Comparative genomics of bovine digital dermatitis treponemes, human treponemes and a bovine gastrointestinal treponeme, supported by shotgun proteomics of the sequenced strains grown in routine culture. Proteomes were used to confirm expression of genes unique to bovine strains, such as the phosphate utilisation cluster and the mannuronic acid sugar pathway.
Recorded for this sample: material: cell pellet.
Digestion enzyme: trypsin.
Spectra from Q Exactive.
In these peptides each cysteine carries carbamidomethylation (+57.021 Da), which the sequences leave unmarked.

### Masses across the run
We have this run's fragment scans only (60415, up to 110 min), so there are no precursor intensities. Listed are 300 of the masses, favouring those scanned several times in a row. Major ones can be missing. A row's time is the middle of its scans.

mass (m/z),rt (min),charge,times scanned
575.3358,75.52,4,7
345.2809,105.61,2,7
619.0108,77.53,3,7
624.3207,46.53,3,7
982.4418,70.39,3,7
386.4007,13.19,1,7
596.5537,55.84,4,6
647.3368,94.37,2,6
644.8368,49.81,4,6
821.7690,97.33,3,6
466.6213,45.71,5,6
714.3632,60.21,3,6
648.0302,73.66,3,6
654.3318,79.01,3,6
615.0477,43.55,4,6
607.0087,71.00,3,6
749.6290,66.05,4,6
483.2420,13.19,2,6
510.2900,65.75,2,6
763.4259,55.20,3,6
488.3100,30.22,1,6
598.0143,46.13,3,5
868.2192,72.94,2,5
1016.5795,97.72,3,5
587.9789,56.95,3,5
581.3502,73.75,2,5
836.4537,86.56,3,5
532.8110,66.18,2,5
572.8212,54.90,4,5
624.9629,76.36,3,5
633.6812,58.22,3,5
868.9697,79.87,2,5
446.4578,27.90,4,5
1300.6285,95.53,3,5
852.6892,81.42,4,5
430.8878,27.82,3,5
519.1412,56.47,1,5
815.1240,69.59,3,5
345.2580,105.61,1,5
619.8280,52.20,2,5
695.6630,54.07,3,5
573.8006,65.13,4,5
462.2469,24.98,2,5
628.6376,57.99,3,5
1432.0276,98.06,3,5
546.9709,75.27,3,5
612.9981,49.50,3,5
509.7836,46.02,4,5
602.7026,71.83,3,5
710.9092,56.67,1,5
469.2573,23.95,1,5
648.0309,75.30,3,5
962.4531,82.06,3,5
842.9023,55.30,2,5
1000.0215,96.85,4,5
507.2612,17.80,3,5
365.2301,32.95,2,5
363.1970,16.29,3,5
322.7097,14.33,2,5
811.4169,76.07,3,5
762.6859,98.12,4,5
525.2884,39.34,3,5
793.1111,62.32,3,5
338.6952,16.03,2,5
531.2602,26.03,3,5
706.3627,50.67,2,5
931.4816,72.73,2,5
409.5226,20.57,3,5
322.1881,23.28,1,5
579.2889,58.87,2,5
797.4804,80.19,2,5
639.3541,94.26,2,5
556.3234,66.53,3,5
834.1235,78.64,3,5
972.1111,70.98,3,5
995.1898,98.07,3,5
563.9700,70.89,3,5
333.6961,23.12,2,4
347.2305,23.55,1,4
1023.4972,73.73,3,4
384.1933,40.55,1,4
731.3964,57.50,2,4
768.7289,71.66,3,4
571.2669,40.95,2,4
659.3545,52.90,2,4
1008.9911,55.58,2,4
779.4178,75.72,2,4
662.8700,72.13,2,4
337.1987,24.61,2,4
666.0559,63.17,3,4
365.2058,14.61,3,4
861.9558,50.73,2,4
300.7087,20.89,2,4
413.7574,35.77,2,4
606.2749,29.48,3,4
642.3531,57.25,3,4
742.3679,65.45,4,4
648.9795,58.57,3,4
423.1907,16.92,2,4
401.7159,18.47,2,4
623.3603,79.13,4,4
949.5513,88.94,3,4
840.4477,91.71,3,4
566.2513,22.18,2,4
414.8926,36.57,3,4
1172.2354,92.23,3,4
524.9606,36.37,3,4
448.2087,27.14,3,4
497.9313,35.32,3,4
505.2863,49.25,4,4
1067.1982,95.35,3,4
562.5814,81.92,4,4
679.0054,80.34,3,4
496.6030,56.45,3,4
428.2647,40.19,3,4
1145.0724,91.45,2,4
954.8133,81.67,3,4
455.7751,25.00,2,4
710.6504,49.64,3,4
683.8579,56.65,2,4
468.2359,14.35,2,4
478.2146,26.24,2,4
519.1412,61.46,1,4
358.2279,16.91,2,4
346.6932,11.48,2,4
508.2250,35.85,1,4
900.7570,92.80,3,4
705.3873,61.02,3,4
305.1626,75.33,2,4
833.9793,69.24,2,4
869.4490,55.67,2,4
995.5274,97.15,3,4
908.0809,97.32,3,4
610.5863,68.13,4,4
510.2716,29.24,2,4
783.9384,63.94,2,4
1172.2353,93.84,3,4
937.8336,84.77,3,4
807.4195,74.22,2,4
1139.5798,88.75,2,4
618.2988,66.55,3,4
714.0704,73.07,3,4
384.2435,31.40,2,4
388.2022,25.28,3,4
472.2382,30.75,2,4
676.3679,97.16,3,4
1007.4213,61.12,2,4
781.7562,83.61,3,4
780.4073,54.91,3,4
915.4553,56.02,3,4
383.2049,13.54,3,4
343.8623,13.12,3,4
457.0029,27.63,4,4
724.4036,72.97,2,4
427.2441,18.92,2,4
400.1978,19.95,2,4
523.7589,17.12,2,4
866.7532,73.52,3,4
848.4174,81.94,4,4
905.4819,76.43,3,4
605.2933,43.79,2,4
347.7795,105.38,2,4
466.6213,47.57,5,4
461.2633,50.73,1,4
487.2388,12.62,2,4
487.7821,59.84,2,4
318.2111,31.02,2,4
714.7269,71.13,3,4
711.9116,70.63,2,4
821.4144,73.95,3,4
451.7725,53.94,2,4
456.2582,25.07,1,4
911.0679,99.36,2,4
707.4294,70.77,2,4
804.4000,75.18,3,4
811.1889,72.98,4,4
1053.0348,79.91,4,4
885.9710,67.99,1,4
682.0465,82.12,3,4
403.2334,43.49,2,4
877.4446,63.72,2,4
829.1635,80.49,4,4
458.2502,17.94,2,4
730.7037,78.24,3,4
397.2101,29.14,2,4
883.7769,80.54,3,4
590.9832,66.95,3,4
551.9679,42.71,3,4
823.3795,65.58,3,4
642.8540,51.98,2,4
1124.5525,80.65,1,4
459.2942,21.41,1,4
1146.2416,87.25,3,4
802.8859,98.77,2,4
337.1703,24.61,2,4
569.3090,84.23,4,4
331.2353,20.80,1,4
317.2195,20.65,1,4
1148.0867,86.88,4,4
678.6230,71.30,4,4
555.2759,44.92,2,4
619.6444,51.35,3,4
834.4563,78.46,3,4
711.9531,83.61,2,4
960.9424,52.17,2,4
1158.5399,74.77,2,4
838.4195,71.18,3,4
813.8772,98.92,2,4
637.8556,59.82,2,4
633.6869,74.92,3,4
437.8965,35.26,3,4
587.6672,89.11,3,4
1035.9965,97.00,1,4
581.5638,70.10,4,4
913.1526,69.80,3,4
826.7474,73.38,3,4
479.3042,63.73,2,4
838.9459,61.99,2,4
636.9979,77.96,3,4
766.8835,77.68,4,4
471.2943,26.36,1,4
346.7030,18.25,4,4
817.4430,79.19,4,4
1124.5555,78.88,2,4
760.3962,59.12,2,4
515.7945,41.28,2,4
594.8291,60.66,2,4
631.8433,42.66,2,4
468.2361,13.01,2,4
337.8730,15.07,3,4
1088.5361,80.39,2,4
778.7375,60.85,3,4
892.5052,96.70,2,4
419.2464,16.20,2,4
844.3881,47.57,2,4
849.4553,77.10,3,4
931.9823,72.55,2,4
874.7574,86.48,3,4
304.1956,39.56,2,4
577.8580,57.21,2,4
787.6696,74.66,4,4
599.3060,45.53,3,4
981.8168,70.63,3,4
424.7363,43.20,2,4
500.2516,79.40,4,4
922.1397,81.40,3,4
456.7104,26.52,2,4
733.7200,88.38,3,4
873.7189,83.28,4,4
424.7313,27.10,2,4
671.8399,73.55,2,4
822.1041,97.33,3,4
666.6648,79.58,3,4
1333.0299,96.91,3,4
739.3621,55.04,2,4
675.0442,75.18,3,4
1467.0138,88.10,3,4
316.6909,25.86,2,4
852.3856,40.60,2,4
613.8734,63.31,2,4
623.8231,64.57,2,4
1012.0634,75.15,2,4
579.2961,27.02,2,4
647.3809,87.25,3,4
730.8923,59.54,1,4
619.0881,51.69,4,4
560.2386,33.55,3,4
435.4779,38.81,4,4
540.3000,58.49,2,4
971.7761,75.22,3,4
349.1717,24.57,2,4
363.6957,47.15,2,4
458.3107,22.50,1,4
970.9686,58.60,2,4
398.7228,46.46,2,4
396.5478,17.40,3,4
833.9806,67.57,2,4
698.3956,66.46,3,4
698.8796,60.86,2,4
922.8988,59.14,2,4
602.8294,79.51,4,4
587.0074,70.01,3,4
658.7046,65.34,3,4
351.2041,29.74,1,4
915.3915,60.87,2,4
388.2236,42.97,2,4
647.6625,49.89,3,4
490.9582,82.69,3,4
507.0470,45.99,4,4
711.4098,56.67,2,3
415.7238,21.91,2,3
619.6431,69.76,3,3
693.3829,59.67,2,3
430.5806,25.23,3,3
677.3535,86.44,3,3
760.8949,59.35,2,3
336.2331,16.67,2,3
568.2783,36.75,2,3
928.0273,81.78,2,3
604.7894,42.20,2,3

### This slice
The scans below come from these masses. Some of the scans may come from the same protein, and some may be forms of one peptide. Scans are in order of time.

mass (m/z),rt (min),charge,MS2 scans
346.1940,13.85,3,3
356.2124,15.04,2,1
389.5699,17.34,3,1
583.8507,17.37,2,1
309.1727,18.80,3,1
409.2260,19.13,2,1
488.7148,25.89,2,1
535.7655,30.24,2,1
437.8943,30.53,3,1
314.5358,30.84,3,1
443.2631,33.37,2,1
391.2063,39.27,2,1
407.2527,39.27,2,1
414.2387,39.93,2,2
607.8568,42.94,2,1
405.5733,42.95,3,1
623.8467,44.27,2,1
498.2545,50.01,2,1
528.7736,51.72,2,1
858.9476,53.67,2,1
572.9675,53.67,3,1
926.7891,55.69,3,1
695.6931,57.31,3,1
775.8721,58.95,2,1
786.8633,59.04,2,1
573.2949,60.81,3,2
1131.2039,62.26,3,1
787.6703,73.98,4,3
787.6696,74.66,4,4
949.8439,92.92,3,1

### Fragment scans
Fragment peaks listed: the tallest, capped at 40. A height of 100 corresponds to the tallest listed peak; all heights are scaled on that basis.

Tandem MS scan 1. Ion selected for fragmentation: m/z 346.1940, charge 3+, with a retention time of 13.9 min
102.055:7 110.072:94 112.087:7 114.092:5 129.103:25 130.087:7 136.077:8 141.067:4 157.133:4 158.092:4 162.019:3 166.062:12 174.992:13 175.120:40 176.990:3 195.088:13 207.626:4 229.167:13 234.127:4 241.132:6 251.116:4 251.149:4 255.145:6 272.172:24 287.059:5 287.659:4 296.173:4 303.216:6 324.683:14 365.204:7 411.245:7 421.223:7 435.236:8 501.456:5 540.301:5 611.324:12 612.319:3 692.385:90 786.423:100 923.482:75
Peptide: IHGTAERPR
How sure: 99%
Protein: Large ribosomal subunit protein uL18 (rplR, A0A0B7H2R4, Treponema phagedenis)
Ions assigned: 102.055 (Imm-E), 110.072 (Imm-H), 112.087 (Imm-R-NH3), 158.092 (y1-NH3), 175.120 (y1), 195.088 (internal HG), 251.149 (b2), 255.145 (y2-NH3), 272.172 (y2), 365.204 (y6++), 411.245 (y3-NH3), 611.324 (y5-NH3), 786.423 (y7), 923.482 (y8)

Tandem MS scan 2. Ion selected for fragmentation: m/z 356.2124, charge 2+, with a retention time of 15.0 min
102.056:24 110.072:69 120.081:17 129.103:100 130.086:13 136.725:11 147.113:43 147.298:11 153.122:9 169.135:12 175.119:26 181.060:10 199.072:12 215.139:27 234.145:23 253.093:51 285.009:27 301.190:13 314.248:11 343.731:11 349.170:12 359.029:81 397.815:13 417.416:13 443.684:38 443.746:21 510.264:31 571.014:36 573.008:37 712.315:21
Peptide: unknown

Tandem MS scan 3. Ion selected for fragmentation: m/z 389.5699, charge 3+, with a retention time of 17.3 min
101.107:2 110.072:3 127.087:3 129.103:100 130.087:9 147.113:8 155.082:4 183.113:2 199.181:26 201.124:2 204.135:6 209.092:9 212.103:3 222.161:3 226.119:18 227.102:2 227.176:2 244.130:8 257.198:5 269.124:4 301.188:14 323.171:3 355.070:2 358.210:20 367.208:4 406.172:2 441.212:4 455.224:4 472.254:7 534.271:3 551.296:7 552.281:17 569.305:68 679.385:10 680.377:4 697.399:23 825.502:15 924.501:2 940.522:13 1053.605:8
Peptide: LLDKKPNGPGK
How sure: 99%
Protein: Small ribosomal subunit protein uS4 (rpsD, A0A0B7GZT0, Treponema phagedenis)
Ions assigned: 101.107 (Imm-K), 127.087 (internal GP-CO), 129.103 (y1-H2O), 130.087 (y1-NH3), 147.113 (y1), 155.082 (internal GP), 199.181 (a2), 204.135 (y2), 212.103 (internal PN), 227.176 (b2), 244.130 (internal DK), 257.198 (internal KK), 269.124 (internal PNG), 301.188 (y3), 358.210 (y4), 455.224 (y5-NH3), 472.254 (y5), 552.281 (y6-NH3), 569.305 (y6), 680.377 (y7-NH3), 697.399 (y7), 825.502 (y8), 940.522 (y9), 1053.605 (y10)

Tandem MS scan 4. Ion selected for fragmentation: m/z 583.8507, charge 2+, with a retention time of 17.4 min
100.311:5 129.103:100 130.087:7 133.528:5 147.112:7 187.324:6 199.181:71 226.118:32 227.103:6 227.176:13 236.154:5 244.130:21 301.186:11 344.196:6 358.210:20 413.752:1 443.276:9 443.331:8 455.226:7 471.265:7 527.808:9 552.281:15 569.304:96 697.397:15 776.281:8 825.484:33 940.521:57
Same neutral mass as scan 3, in a different charge state and at about the same time. The peaks in common include scan 3's b2, y1, y3, y4, y6, y7, y8 and y9.
Peptide: LLDKKPNGPGK
How sure: 99%
Protein: Small ribosomal subunit protein uS4 (rpsD, A0A0B7GZT0, Treponema phagedenis)
Ions assigned: 129.103 (y1-H2O), 130.087 (y1-NH3), 147.112 (y1), 199.181 (a2), 227.176 (b2), 244.130 (internal DK), 301.186 (y3), 358.210 (y4), 455.226 (y5-NH3), 552.281 (y6-NH3), 569.304 (y6), 697.397 (y7), 825.484 (y8), 940.521 (y9)

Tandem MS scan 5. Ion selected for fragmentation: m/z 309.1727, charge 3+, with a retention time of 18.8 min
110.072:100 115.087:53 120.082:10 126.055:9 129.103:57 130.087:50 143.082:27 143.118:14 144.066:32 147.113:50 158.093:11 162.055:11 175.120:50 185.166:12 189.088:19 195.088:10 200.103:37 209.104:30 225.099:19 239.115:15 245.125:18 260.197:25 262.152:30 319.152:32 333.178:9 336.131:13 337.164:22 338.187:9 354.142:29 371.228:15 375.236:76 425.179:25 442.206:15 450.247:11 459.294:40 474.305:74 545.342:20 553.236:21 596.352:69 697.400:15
Peptide: HAQIPGFR
How sure: 65%
Other candidates: anything else (prob. 35%)
Protein: Trigger factor (tig, A0A1H9ICD2, Treponema bryantii), if the peptide is right
Ions assigned: 110.072 (Imm-H), 120.082 (Imm-F), 158.093 (y1-NH3), 175.120 (y1), 209.104 (b2), 319.152 (b3-H2O), 337.164 (b3), 450.247 (b4)

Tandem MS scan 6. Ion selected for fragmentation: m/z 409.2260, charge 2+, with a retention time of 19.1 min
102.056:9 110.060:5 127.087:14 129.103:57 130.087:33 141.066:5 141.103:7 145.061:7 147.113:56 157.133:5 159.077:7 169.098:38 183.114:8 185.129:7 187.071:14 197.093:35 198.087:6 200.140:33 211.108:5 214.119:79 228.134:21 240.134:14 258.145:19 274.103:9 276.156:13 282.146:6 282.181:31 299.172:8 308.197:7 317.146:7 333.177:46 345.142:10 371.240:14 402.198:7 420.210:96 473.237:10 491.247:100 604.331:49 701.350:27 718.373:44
Peptide: VNIASGEK
How sure: 99%
Protein: Large ribosomal subunit protein uL18 (rplR, A0A0B7H2R4, Treponema phagedenis)
Ions assigned: 102.056 (Imm-E), 129.103 (y1-H2O), 130.087 (y1-NH3), 141.066 (internal AS-H2O), 145.061 (internal SG), 147.113 (y1), 157.133 (internal IA-CO), 159.077 (internal AS), 185.129 (internal IA), 187.071 (internal GE), 197.093 (b2-NH3), 200.140 (internal NI-CO), 214.119 (b2), 228.134 (internal NI), 258.145 (y2-H2O), 274.103 (internal SGE), 276.156 (y2), 299.172 (internal NIA), 333.177 (y3), 345.142 (internal ASGE), 402.198 (y4-H2O), 420.210 (y4), 473.237 (y5-H2O), 491.247 (y5), 604.331 (y6), 701.350 (y7-NH3), 718.373 (y7)

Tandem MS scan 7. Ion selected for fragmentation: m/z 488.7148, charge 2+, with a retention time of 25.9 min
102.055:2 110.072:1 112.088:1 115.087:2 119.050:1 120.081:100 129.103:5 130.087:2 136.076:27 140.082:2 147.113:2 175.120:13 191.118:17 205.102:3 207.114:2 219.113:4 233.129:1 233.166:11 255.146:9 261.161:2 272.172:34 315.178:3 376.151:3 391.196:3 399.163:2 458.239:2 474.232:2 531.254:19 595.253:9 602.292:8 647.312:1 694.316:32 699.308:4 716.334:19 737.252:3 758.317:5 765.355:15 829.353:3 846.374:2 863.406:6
Peptide: FAYGM[Oxidation]SER
How sure: 99%
Protein: Small ribosomal subunit protein uS4 (rpsD, A0A0B7GZT0, Treponema phagedenis)
Ions assigned: 102.055 (Imm-E), 112.088 (Imm-R-NH3), 120.081 (Imm-F), 136.076 (Imm-Y), 175.120 (y1), 191.118 (a2), 219.113 (b2), 391.196 (y3), 474.232 (y4-CH4SO), 531.254 (y5-CH4SO), 595.253 (y5), 694.316 (y6-CH4SO), 758.317 (y6), 765.355 (y7-CH4SO), 829.353 (y7)
Likely also present: IFNGSGEPR/2 at m/z 488.75, with 261.161 (b2), 272.172 (y2), 458.239 (y4), 602.292 (y6), 716.334 (y7), 863.406 (y8)

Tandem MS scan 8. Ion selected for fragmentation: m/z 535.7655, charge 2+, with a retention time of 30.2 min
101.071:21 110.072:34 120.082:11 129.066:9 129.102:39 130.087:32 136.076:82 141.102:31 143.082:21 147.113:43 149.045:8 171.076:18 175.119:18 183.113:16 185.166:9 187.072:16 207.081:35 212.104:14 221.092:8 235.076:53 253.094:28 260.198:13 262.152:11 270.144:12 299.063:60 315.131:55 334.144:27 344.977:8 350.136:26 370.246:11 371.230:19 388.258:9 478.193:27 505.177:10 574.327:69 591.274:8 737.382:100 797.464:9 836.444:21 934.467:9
Peptide: M[Oxidation]SVYGEQLK
How sure: 99%
Protein: Small ribosomal subunit protein uS4 (rpsD, A0A0B7GZT0, Treponema phagedenis)
Ions assigned: 101.071 (Imm-Q), 129.102 (y1-H2O), 130.087 (y1-NH3), 136.076 (Imm-Y), 147.113 (y1), 171.076 (b2-CH4SO), 187.072 (internal GE), 207.081 (a2), 221.092 (internal YG), 235.076 (b2), 260.198 (y2), 270.144 (b3-CH4SO), 315.131 (internal GEQ), 334.144 (b3), 350.136 (internal YGE), 370.246 (y3-H2O), 371.230 (y3-NH3), 388.258 (y3), 478.193 (internal YGEQ), 574.327 (y5), 737.382 (y6), 836.444 (y7)

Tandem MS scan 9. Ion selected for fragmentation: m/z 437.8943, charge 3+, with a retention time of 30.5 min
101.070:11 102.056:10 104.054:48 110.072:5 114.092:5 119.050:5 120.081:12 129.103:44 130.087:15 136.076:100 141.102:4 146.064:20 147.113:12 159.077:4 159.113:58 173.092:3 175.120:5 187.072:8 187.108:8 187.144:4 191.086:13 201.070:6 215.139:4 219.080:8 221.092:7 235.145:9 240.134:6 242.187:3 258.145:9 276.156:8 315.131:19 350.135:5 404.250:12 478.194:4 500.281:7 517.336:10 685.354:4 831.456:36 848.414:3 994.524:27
Peptide: MSVYGEQLKEK
How sure: 99%
Protein: Small ribosomal subunit protein uS4 (rpsD, A0A0B7GZT0, Treponema phagedenis)
Ions assigned: 101.070 (Imm-Q), 102.056 (Imm-E), 104.054 (Imm-M), 129.103 (y1-H2O), 130.087 (y1-NH3), 136.076 (Imm-Y), 147.113 (y1), 159.077 (internal GE-CO), 159.113 (internal SV-CO), 187.072 (internal GE), 187.108 (internal SV), 191.086 (a2), 201.070 (b2-H2O), 219.080 (b2), 221.092 (internal YG), 242.187 (internal LK), 258.145 (y2-H2O), 276.156 (y2), 315.131 (internal GEQ), 350.135 (internal YGE), 404.250 (y3), 478.194 (internal YGEQ), 517.336 (y4), 831.456 (y7), 994.524 (y8)

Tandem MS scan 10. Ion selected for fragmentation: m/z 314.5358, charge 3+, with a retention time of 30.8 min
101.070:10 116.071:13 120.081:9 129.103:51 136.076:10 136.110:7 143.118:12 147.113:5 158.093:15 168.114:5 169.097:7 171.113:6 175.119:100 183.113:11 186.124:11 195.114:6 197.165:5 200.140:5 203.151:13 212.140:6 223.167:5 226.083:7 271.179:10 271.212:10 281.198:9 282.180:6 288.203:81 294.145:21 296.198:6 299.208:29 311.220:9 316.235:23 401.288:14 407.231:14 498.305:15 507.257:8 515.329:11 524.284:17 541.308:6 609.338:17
Peptide: KGIQNLIR
How sure: 95%
Protein: Small ribosomal subunit protein uS4 (rpsD, A0A0B7GZT0, Treponema phagedenis)
Ions assigned: 101.070 (Imm-Q), 143.118 (internal GI-CO), 158.093 (y1-NH3), 168.114 (b2-H2O), 169.097 (b2-NH3), 171.113 (internal GI), 175.119 (y1), 186.124 (b2), 271.179 (y2-NH3), 271.212 (a3), 281.198 (b3-H2O), 282.180 (b3-NH3), 288.203 (y2), 299.208 (b3), 401.288 (y3), 498.305 (y4-NH3), 515.329 (y4), 524.284 (b5-NH3), 541.308 (b5)

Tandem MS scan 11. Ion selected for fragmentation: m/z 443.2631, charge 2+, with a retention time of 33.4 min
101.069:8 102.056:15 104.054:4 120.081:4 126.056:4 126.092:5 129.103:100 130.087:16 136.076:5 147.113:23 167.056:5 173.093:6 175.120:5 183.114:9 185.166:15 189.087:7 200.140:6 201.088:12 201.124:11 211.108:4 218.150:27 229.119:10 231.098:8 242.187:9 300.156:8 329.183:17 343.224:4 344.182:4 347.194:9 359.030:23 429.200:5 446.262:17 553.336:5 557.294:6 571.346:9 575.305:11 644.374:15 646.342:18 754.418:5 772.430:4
Peptide: IQGLEVAR
How sure: 70%
Other candidates: anything else (prob. 30%)
Protein: Flagellar biosynthesis protein FlhA (flhA, A0A0B7H2X5, Treponema phagedenis), if the peptide is right
Ions assigned: 102.056 (Imm-E), 175.120 (y1), 644.374 (y6), 754.418 (y7-H2O), 772.430 (y7)
Likely also present: VLKTEIAEVEAK/3 at m/z 443.93, with 147.113 (y1), 218.150 (y2), 347.194 (y3), 446.262 (y4), 571.346 (b5), 575.305 (y5), 646.342 (y6)

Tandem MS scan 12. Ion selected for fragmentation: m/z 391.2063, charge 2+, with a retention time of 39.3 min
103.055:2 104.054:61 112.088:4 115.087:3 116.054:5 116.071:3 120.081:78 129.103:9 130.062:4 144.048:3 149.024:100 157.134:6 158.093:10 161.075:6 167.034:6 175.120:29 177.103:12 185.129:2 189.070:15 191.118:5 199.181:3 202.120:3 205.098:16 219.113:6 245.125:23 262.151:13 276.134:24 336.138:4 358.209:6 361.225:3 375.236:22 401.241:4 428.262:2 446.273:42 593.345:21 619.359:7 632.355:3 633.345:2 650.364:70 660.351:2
Peptide: MGFAISR
How sure: 99%
Protein: Small ribosomal subunit protein uS4 (rpsD, A0A0B7GZT0, Treponema phagedenis)
Ions assigned: 104.054 (Imm-M), 112.088 (Imm-R-NH3), 120.081 (Imm-F), 157.134 (internal AI-CO), 158.093 (y1-NH3), 161.075 (a2), 175.120 (y1), 177.103 (internal GF-CO), 185.129 (internal AI), 189.070 (b2), 191.118 (internal FA-CO), 205.098 (internal GF), 219.113 (internal FA), 245.125 (y2-NH3), 262.151 (y2), 276.134 (internal GFA), 336.138 (b3), 358.209 (y3-NH3), 375.236 (y3), 428.262 (y4-H2O), 446.273 (y4), 593.345 (y5), 632.355 (y6-H2O), 650.364 (y6)

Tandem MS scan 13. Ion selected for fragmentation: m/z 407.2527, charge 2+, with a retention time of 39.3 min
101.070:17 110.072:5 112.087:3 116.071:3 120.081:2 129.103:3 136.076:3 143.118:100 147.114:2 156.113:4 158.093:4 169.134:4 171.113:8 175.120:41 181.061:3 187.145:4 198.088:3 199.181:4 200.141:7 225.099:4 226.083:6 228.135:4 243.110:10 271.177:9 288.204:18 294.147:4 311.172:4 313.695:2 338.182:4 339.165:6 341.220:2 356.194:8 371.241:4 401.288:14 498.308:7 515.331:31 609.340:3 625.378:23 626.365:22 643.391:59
Compared with scan 10, the neutral mass is about 128.09 Da lighter. Recurring here: scan 10's y1, y2, y3 and y4. Moved by the same mass: scan 10's b3 to 171.113 (b2 here).
Peptide: GIQNLIR
How sure: 95%
Protein: Small ribosomal subunit protein uS4 (rpsD, A0A0B7GZT0, Treponema phagedenis)
Ions assigned: 101.070 (Imm-Q), 112.087 (Imm-R-NH3), 143.118 (a2), 158.093 (y1-NH3), 171.113 (b2), 175.120 (y1), 200.141 (internal NL-CO), 228.135 (internal NL), 243.110 (internal QN), 271.177 (a3), 288.204 (y2), 341.220 (internal NLI), 356.194 (internal IQN), 401.288 (y3), 498.308 (y4-NH3), 515.331 (y4), 626.365 (y5-NH3), 643.391 (y5)

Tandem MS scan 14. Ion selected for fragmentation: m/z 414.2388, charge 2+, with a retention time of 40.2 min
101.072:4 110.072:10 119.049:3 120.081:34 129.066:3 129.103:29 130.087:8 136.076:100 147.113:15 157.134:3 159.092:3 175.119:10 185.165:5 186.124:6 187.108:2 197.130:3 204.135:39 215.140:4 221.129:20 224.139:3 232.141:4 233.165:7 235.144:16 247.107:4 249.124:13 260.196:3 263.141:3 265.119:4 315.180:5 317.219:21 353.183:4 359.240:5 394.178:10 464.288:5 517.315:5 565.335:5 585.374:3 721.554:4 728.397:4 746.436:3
Peptide: VYTFIGK
How sure: 99%
Protein: ATP-dependent DNA helicase RecG (recG, A0A0B7GWH0, Treponema phagedenis)
Ions assigned: 120.081 (Imm-F), 129.103 (y1-H2O), 130.087 (y1-NH3), 136.076 (Imm-Y), 147.113 (y1), 186.124 (y2-H2O), 187.108 (y2-NH3), 204.135 (y2), 221.129 (internal TF-CO), 235.144 (a2), 247.107 (internal YT-H2O), 249.124 (internal TF), 263.141 (b2), 265.119 (internal YT), 317.219 (y3), 464.288 (y4), 565.335 (y5), 728.397 (y6)

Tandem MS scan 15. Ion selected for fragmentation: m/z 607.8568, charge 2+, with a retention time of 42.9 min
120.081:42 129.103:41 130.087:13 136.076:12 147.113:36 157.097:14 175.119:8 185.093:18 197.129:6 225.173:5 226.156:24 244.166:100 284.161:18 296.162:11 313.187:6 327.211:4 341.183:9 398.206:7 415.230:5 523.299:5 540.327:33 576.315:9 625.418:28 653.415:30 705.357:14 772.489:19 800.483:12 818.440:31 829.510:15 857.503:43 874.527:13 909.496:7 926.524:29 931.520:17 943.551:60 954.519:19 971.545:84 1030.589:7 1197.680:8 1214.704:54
Peptide: RLGVNIFGNPK
How sure: 99%
Protein: Small ribosomal subunit protein uS4 (rpsD, A0A0B7GZT0, Treponema phagedenis)
Ions assigned: 120.081 (Imm-F), 129.103 (y1-H2O), 130.087 (y1-NH3), 147.113 (y1), 157.097 (internal GV), 226.156 (y2-H2O), 244.166 (y2), 327.211 (b3), 341.183 (y3-NH3), 398.206 (y4-NH3), 415.230 (y4), 523.299 (b5-NH3), 540.327 (b5), 625.418 (a6), 653.415 (b6), 772.489 (a7), 800.483 (b7), 829.510 (a8), 857.503 (b8), 943.551 (a9), 954.519 (b9-NH3), 971.545 (b9), 1214.704 (parent)

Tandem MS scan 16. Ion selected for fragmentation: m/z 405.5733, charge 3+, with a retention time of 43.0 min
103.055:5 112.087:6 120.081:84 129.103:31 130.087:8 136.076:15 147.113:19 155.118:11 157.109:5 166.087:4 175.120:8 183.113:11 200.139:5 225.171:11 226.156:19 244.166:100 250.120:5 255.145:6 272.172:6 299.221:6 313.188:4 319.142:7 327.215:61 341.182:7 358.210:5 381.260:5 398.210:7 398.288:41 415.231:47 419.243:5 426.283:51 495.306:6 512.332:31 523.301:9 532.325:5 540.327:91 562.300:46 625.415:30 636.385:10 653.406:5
Same neutral mass as scan 15, at another charge and at about the same time. The peaks in common include that scan's b3, b5, b6, y1, y2 and y4.
Peptide: RLGVNIFGNPK
How sure: 99%
Protein: Small ribosomal subunit protein uS4 (rpsD, A0A0B7GZT0, Treponema phagedenis)
Ions assigned: 112.087 (Imm-R-NH3), 120.081 (Imm-F), 129.103 (y1-H2O), 130.087 (y1-NH3), 147.113 (y1), 226.156 (y2-H2O), 244.166 (y2), 299.221 (a3), 319.142 (internal FGN), 327.215 (b3), 341.182 (y3-NH3), 358.210 (y3), 398.288 (a4), 415.231 (y4), 426.283 (b4), 512.332 (a5), 523.301 (b5-NH3), 540.327 (b5), 562.300 (y5), 625.415 (a6), 636.385 (b6-NH3), 653.406 (b6)

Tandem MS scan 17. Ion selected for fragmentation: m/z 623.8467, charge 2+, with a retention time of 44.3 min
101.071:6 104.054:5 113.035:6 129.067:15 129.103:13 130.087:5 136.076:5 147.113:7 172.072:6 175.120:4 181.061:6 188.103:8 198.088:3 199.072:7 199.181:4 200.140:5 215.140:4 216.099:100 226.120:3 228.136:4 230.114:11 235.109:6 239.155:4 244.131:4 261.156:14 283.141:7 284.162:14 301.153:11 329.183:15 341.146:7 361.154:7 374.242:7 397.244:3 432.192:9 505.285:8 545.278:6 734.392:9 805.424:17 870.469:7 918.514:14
Peptide: TNILATQMINK
How sure: 99%
Protein: Sugar ABC transporter permease (FUT82_05775, A0AAE6M7L3, Treponema phagedenis)
Ions assigned: 101.071 (Imm-Q), 104.054 (Imm-M), 129.103 (y1-H2O), 130.087 (y1-NH3), 147.113 (y1), 188.103 (a2), 198.088 (b2-H2O), 199.072 (b2-NH3), 200.140 (internal NI-CO), 216.099 (b2), 228.136 (internal NI), 230.114 (internal TQ), 244.131 (y2-NH3), 261.156 (y2), 283.141 (internal ATQ-H2O), 301.153 (internal ATQ), 329.183 (b3), 361.154 (internal TQM), 374.242 (y3), 432.192 (internal ATQM), 505.285 (y4), 734.392 (y6), 805.424 (y7), 918.514 (y8)

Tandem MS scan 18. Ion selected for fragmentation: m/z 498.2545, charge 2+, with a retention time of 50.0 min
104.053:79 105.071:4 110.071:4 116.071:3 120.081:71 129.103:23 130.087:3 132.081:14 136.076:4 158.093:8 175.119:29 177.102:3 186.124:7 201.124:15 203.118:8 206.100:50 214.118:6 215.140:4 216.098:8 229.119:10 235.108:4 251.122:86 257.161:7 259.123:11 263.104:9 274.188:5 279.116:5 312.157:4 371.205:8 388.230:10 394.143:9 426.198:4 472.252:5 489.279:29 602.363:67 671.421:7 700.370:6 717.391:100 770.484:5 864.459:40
Peptide: MFDLTNVR
How sure: 99%
Protein: Sugar ABC transporter permease (FUT82_05775, A0AAE6M7L3, Treponema phagedenis)
Ions assigned: 104.053 (Imm-M), 120.081 (Imm-F), 158.093 (y1-NH3), 175.119 (y1), 186.124 (internal NV-CO), 201.124 (internal DL-CO), 214.118 (internal NV), 215.140 (internal LT), 216.098 (internal TN), 229.119 (internal DL), 235.108 (internal FD-CO), 251.122 (a2), 257.161 (y2-NH3), 263.104 (internal FD), 274.188 (y2), 279.116 (b2), 371.205 (y3-NH3), 388.230 (y3), 394.143 (b3), 472.252 (y4-NH3), 489.279 (y4), 602.363 (y5), 700.370 (y6-NH3), 717.391 (y6), 864.459 (y7)

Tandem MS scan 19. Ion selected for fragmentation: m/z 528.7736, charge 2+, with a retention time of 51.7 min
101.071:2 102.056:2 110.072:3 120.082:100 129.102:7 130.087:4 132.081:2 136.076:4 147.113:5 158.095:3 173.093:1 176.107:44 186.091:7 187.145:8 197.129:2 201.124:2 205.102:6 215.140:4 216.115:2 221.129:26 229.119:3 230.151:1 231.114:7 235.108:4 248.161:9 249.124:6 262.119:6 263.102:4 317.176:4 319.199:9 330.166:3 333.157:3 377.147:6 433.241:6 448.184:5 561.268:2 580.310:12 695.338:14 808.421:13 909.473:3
Peptide: FTLDFNATK
How sure: 99%
Protein: Flagellar biosynthesis protein FlhA (flhA, A0A0B7H2X5, Treponema phagedenis)
Ions assigned: 120.082 (Imm-F), 129.102 (y1-H2O), 130.087 (y1-NH3), 147.113 (y1), 173.093 (internal AT), 187.145 (internal TL-CO), 197.129 (internal TL-H2O), 201.124 (internal LD-CO), 215.140 (internal TL), 221.129 (a2), 229.119 (internal LD), 230.151 (y2-H2O), 231.114 (b2-H2O), 235.108 (internal DF-CO), 248.161 (y2), 249.124 (b2), 262.119 (internal FN), 263.102 (internal DF), 319.199 (y3), 330.166 (internal TLD), 333.157 (internal FNA), 377.147 (internal DFN), 433.241 (y4), 448.184 (internal DFNA), 580.310 (y5), 695.338 (y6), 808.421 (y7), 909.473 (y8)

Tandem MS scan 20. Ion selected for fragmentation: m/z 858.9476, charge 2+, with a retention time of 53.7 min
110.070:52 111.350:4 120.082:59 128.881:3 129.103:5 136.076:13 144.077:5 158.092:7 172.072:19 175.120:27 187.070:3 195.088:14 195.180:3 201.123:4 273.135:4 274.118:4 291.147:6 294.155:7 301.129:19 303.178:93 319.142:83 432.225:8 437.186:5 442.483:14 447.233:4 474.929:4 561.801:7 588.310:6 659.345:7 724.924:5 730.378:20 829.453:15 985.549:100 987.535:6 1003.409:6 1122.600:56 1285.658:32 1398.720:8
Peptide: NGFLYHGVVAAVADGAR
How sure: 99%
Protein: Large ribosomal subunit protein uL18 (rplR, A0A0B7H2R4, Treponema phagedenis)
Ions assigned: 110.070 (Imm-H), 120.082 (Imm-F), 136.076 (Imm-Y), 144.077 (a2), 158.092 (y1-NH3), 172.072 (b2), 175.120 (y1), 187.070 (internal AD), 195.088 (internal HG), 291.147 (a3), 294.155 (internal HGV), 301.129 (b3-H2O), 303.178 (y3), 319.142 (b3), 432.225 (b4), 561.801 (y12++), 588.310 (y6), 659.345 (y7), 730.378 (y8), 829.453 (y9), 985.549 (y11), 1122.600 (y12), 1285.658 (y13)

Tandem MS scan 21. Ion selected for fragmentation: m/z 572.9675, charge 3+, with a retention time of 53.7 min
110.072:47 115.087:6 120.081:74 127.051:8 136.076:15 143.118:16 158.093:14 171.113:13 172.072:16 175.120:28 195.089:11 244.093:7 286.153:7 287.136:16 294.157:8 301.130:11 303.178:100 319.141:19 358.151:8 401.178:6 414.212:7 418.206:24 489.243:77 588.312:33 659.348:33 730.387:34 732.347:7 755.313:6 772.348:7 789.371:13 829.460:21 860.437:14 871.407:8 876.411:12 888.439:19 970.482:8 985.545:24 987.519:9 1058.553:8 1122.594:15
Same neutral mass as scan 20, in a different charge state and at about the same time. Recurring here: that scan's b3, y1, y3, y6, y7, y8, y9 and y11.
Peptide: NGFLYHGVVAAVADGAR
How sure: 99%
Protein: Large ribosomal subunit protein uL18 (rplR, A0A0B7H2R4, Treponema phagedenis)
Ions assigned: 110.072 (Imm-H), 120.081 (Imm-F), 136.076 (Imm-Y), 143.118 (internal VA-CO), 158.093 (y1-NH3), 171.113 (internal VA), 172.072 (b2), 175.120 (y1), 195.089 (internal HG), 244.093 (internal ADG), 286.153 (y3-NH3), 294.157 (internal HGV), 301.130 (b3-H2O), 303.178 (y3), 319.141 (b3), 358.151 (internal YHG), 401.178 (y4-NH3), 414.212 (b4-H2O), 418.206 (y4), 489.243 (y5), 588.312 (y6), 659.348 (y7), 730.387 (y8), 732.347 (b6), 772.348 (b7-NH3), 789.371 (b7), 829.460 (y9), 871.407 (b8-NH3), 888.439 (b8), 970.482 (b9-NH3), 985.545 (y11), 1058.553 (b10)

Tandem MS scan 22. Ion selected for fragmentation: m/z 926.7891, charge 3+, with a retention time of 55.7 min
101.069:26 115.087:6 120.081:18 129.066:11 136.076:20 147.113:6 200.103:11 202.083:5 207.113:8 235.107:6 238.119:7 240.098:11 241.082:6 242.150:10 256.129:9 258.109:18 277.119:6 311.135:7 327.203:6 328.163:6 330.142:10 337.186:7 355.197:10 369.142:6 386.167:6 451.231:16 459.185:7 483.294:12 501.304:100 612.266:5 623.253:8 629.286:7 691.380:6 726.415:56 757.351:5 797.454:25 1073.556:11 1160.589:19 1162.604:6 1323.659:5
Peptide: unknown
A peptide near this m/z would explain some peaks: NSQEGIQAQLQEQYSFEAPQPGTVK/3 at m/z 926.45, with 147.113 (y1), 202.083 (b2), 330.142 (b3), 459.185 (b4), 501.304 (y5), 629.286 (b6), 726.415 (y7), 757.351 (b7), 797.454 (y8), 1073.556 (y10), 1160.589 (y11), 1323.659 (y12)

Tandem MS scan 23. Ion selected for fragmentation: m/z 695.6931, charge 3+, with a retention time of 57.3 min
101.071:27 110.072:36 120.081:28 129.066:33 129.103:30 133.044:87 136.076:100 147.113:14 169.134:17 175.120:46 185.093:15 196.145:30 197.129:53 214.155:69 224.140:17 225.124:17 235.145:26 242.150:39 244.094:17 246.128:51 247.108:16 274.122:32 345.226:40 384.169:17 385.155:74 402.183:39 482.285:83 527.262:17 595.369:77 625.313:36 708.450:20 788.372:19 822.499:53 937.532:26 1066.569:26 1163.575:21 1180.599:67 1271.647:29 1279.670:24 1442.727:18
Peptide: QICLQYVNEDNILHAVR
How sure: 99%
Protein: Flagellar biosynthesis protein FlhA (flhA, A0A0B7H2X5, Treponema phagedenis)
Ions assigned: 101.071 (a1), 110.072 (Imm-H), 133.044 (Imm-C(cam)), 136.076 (Imm-Y), 175.120 (y1), 214.155 (a2), 224.140 (b2-H2O), 225.124 (b2-NH3), 242.150 (b2), 244.094 (internal NE), 246.128 (internal IC-CO), 274.122 (internal IC), 345.226 (y3), 384.169 (b3-H2O), 385.155 (b3-NH3), 402.183 (b3), 482.285 (y4), 595.369 (y5), 625.313 (b5-H2O), 708.450 (y6), 788.372 (b6-H2O), 822.499 (y7), 937.532 (y8), 1066.569 (y9), 1163.575 (y10-NH3), 1180.599 (y10), 1279.670 (y11), 1442.727 (y12)

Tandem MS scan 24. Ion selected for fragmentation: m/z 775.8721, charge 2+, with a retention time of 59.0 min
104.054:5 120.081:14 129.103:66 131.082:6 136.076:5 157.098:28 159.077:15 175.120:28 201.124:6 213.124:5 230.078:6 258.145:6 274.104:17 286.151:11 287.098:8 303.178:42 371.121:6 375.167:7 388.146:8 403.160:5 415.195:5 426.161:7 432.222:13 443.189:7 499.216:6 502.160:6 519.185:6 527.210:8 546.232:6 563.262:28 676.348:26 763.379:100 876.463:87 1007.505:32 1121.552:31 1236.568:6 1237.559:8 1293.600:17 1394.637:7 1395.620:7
Peptide: GVTGDNMLSLMEQR
How sure: 90%
Other candidates: GVTGDNMISLMEQR (prob. 10%)
The sequence fits with Ile and with Leu.
Protein: Small ribosomal subunit protein uS4 (rpsD, A0A0B7GZT0, Treponema phagedenis)
Ions assigned (top candidate): 104.054 (Imm-M), 129.103 (a2), 131.082 (internal TG-CO), 157.098 (b2), 159.077 (internal TG), 175.120 (y1), 201.124 (internal VT), 230.078 (internal DN), 258.145 (b3), 274.104 (internal TGD), 286.151 (y2-NH3), 287.098 (internal GDN), 303.178 (y2), 388.146 (internal TGDN), 415.195 (y3-NH3), 432.222 (y3), 527.210 (b6-NH3), 546.232 (y4-NH3), 563.262 (y4), 676.348 (y5), 763.379 (y6), 876.463 (y7), 1007.505 (y8), 1121.552 (y9), 1236.568 (y10), 1293.600 (y11), 1394.637 (y12)

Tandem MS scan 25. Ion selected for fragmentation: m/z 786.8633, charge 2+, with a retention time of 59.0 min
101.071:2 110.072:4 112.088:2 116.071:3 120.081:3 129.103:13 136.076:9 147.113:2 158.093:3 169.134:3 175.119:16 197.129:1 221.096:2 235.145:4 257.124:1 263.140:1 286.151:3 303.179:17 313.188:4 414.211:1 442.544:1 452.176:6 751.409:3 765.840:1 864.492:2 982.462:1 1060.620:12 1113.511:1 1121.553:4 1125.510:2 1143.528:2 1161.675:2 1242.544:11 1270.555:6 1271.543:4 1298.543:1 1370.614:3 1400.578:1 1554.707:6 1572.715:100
Peptide: GVTGDNMLSLMEQR and a sodium ion in place of a proton (+21.982 Da), position not fixed by the fragments
How sure: 35%
Other candidates: anything else (prob. 65%)
Protein: Small ribosomal subunit protein uS4 (rpsD, A0A0B7GZT0, Treponema phagedenis), if the peptide is right
Ions assigned: 101.071 (Imm-Q), 112.088 (Imm-R-NH3), 129.103 (a2), 158.093 (y1-NH3), 175.119 (y1), 286.151 (y2-NH3), 303.179 (y2), 414.211 (y3-H2O), 452.176 (b5), 1121.553 (y9), 1242.544 (a12), 1270.555 (b12), 1298.543 (y11-NH3), 1572.715 (parent)

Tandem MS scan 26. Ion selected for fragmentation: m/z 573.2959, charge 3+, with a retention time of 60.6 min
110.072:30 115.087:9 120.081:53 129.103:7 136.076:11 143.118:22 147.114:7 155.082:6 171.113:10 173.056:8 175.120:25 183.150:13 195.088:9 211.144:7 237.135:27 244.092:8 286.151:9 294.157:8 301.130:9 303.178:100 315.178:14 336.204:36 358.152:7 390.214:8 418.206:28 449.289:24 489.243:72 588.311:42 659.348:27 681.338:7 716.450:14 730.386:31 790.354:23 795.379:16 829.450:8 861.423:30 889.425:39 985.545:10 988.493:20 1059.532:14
Compared with scan 21, this peptide measures about 0.99 Da heavier. Recurring here: scan 21's y3, y4, y5, y6, y7, y8, y9 and y11. Shifted by that mass: scan 21's b2 to 173.056, b7 to 790.354, b8 to 889.425, b10 to 1059.532.
Peptide: N[Deamidated]GFLYHGVVAAVADGAR
How sure: 98%
Protein: Large ribosomal subunit protein uL18 (rplR, A0A0B7H2R4, Treponema phagedenis)
Ions assigned: 110.072 (Imm-H), 120.081 (Imm-F), 136.076 (Imm-Y), 143.118 (internal VA-CO), 171.113 (internal VA), 173.056 (b2), 175.120 (y1), 195.088 (internal HG), 244.092 (internal ADG), 286.151 (y3-NH3), 294.157 (internal HGV), 301.130 (internal YH), 303.178 (y3), 358.152 (internal YHG), 418.206 (y4), 489.243 (y5), 588.311 (y6), 659.348 (y7), 730.386 (y8), 790.354 (b7), 829.450 (y9), 861.423 (a8), 889.425 (b8), 985.545 (y11), 988.493 (b9), 1059.532 (b10)

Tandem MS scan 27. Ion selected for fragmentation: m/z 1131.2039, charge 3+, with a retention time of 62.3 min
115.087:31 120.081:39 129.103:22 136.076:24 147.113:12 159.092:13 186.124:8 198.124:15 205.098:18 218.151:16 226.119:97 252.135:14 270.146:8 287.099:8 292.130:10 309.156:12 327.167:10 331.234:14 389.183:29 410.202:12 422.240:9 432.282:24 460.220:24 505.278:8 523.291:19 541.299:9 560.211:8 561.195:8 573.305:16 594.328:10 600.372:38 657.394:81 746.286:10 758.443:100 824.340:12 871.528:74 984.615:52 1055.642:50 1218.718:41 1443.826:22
Peptide: unidentified

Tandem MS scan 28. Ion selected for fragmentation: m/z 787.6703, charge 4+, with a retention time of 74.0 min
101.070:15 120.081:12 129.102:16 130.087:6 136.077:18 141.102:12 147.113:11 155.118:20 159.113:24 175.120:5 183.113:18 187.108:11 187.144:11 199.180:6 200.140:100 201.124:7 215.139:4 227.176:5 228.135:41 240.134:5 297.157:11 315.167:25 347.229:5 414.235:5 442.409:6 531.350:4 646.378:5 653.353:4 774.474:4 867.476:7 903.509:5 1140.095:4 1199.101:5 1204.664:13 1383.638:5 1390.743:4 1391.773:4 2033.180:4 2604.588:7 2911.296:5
Peptide: NISVQVIDDDKGCTLVSVSTLEKDLASLK
How sure: 90%
Protein: Large ribosomal subunit protein uL18 (rplR, A0A0B7H2R4, Treponema phagedenis)
Ions assigned: 101.070 (Imm-Q), 129.102 (y1-H2O), 130.087 (y1-NH3), 147.113 (y1), 159.113 (internal SV-CO), 187.108 (internal SV), 187.144 (internal TL-CO), 200.140 (a2), 201.124 (y4-NH3++), 215.139 (internal TL), 228.135 (b2), 297.157 (b3-H2O), 315.167 (b3), 347.229 (y3), 414.235 (b4), 531.350 (y5), 646.378 (y6), 774.474 (y7), 903.509 (y8), 1140.095 (y21++)

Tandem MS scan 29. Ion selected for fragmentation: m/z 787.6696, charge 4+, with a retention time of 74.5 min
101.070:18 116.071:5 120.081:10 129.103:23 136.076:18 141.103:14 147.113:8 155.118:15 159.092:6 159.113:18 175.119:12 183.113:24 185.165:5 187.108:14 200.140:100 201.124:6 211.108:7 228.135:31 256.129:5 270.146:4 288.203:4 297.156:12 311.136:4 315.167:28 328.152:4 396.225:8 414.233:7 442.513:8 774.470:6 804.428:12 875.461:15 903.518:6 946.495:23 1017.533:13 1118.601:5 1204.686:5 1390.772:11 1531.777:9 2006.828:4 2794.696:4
Same precursor as scan 28 and at about the same time. Recurring here: scan 28's b2, b3, b4, y1, y7 and y8.
Peptide: NISVQVIDDDKGCTLVSVSTLEKDLASLK
How sure: 90%
Protein: Large ribosomal subunit protein uL18 (rplR, A0A0B7H2R4, Treponema phagedenis)
Ions assigned: 101.070 (Imm-Q), 129.103 (y1-H2O), 147.113 (y1), 159.113 (internal SV-CO), 187.108 (internal SV), 200.140 (a2), 201.124 (y4-NH3++), 211.108 (b2-NH3), 228.135 (b2), 297.156 (b3-H2O), 315.167 (b3), 396.225 (b4-H2O), 414.233 (b4), 774.470 (y7), 903.518 (y8), 1204.686 (y11), 1390.772 (y13)

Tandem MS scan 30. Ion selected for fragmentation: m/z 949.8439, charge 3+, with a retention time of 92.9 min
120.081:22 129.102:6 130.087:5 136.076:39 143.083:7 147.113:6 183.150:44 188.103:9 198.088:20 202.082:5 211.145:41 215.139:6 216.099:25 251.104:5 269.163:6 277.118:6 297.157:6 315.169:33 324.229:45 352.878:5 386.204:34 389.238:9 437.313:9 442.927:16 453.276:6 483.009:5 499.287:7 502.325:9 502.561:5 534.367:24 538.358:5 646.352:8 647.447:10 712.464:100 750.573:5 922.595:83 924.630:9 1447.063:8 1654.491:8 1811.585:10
Peptide: NTVAIFETLADYASNDTVPIPLLIEK
How sure: 90%
Protein: Flagellar biosynthesis protein FlhA (flhA, A0A0B7H2X5, Treponema phagedenis)
Ions assigned: 120.081 (Imm-F), 129.102 (y1-H2O), 130.087 (y1-NH3), 136.076 (Imm-Y), 147.113 (y1), 183.150 (internal PI-CO), 188.103 (a2), 198.088 (b2-H2O), 202.082 (internal SN), 211.145 (internal PI), 215.139 (internal TL), 216.099 (b2), 277.118 (internal FE), 297.157 (b3-H2O), 315.169 (b3), 324.229 (internal IPL), 386.204 (b4), 389.238 (y3), 437.313 (internal IPLL), 499.287 (b5), 502.325 (y4), 534.367 (internal PIPLL), 646.352 (b6), 647.447 (internal PIPLLI), 712.464 (y6), 922.595 (y8)

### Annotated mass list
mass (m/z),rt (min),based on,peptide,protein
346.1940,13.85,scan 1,IHGTAERPR,rplR
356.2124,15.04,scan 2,unknown,-
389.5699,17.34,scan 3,LLDKKPNGPGK,rpsD
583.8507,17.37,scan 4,LLDKKPNGPGK,rpsD
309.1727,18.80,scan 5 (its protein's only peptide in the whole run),HAQIPGFR (uncertain),"tig, if the peptide is right (rests on one peptide)"
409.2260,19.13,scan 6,VNIASGEK,rplR
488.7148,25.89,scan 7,FAYGM[Oxidation]SER,rpsD
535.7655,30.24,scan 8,M[Oxidation]SVYGEQLK,rpsD
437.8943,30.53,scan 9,MSVYGEQLKEK,rpsD
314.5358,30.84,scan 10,KGIQNLIR,rpsD
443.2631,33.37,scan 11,IQGLEVAR (uncertain),"flhA, if the peptide is right"
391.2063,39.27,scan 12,MGFAISR,rpsD
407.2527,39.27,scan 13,GIQNLIR,rpsD
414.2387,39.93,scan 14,VYTFIGK,recG
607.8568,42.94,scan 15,RLGVNIFGNPK,rpsD
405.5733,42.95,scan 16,RLGVNIFGNPK,rpsD
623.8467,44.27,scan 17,TNILATQMINK,Sugar ABC transporter permease (A0AAE6M7L3)
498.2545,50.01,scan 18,MFDLTNVR,Sugar ABC transporter permease (A0AAE6M7L3)
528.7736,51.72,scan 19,FTLDFNATK,flhA
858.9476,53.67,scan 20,NGFLYHGVVAAVADGAR,rplR
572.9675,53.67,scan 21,NGFLYHGVVAAVADGAR,rplR
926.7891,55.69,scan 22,unknown,-
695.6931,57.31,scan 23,QICLQYVNEDNILHAVR,flhA
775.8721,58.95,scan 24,GVTGDNMLSLMEQR,rpsD
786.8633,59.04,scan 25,"GVTGDNMLSLMEQR and a sodium ion in place of a proton (+21.982 Da), position not fixed by the fragments (only a guess)","rpsD, if the peptide is right"
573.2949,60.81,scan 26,N[Deamidated]GFLYHGVVAAVADGAR,rplR
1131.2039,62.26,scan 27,unknown,-
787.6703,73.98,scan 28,NISVQVIDDDKGCTLVSVSTLEKDLASLK,rplR
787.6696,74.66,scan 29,NISVQVIDDDKGCTLVSVSTLEKDLASLK,rplR
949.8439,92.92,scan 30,NTVAIFETLADYASNDTVPIPLLIEK,flhA

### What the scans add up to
- Scans 1, 6, 20, 21, 26, 28 and 29: 4 peptides of Large ribosomal subunit protein uL18 (rplR, A0A0B7H2R4, Treponema phagedenis). These scans cover residues 23-31, 40-76 and 98-114 of its 120 residues.
- Scans 3, 4, 7, 8, 9, 10, 12, 13, 15, 16 and 24: 9 peptides of Small ribosomal subunit protein uS4 (rpsD, A0A0B7GZT0, Treponema phagedenis). These scans cover residues 13-23, 27-37, 47-57, 62-69, 83-96, 104-110 and 148-155 of its 204 residues. Scan 25 may belong here too.
- Scans 17 and 18: 2 peptides of Sugar ABC transporter permease (FUT82_05775, A0AAE6M7L3, Treponema phagedenis). These scans cover residues 38-45 and 243-253 of its 292 residues.
- Scans 19, 23 and 30: 3 peptides of Flagellar biosynthesis protein FlhA (flhA, A0A0B7H2X5, Treponema phagedenis). These scans cover residues 148-156, 549-574 and 582-598 of its 709 residues. Scan 11 may belong here too.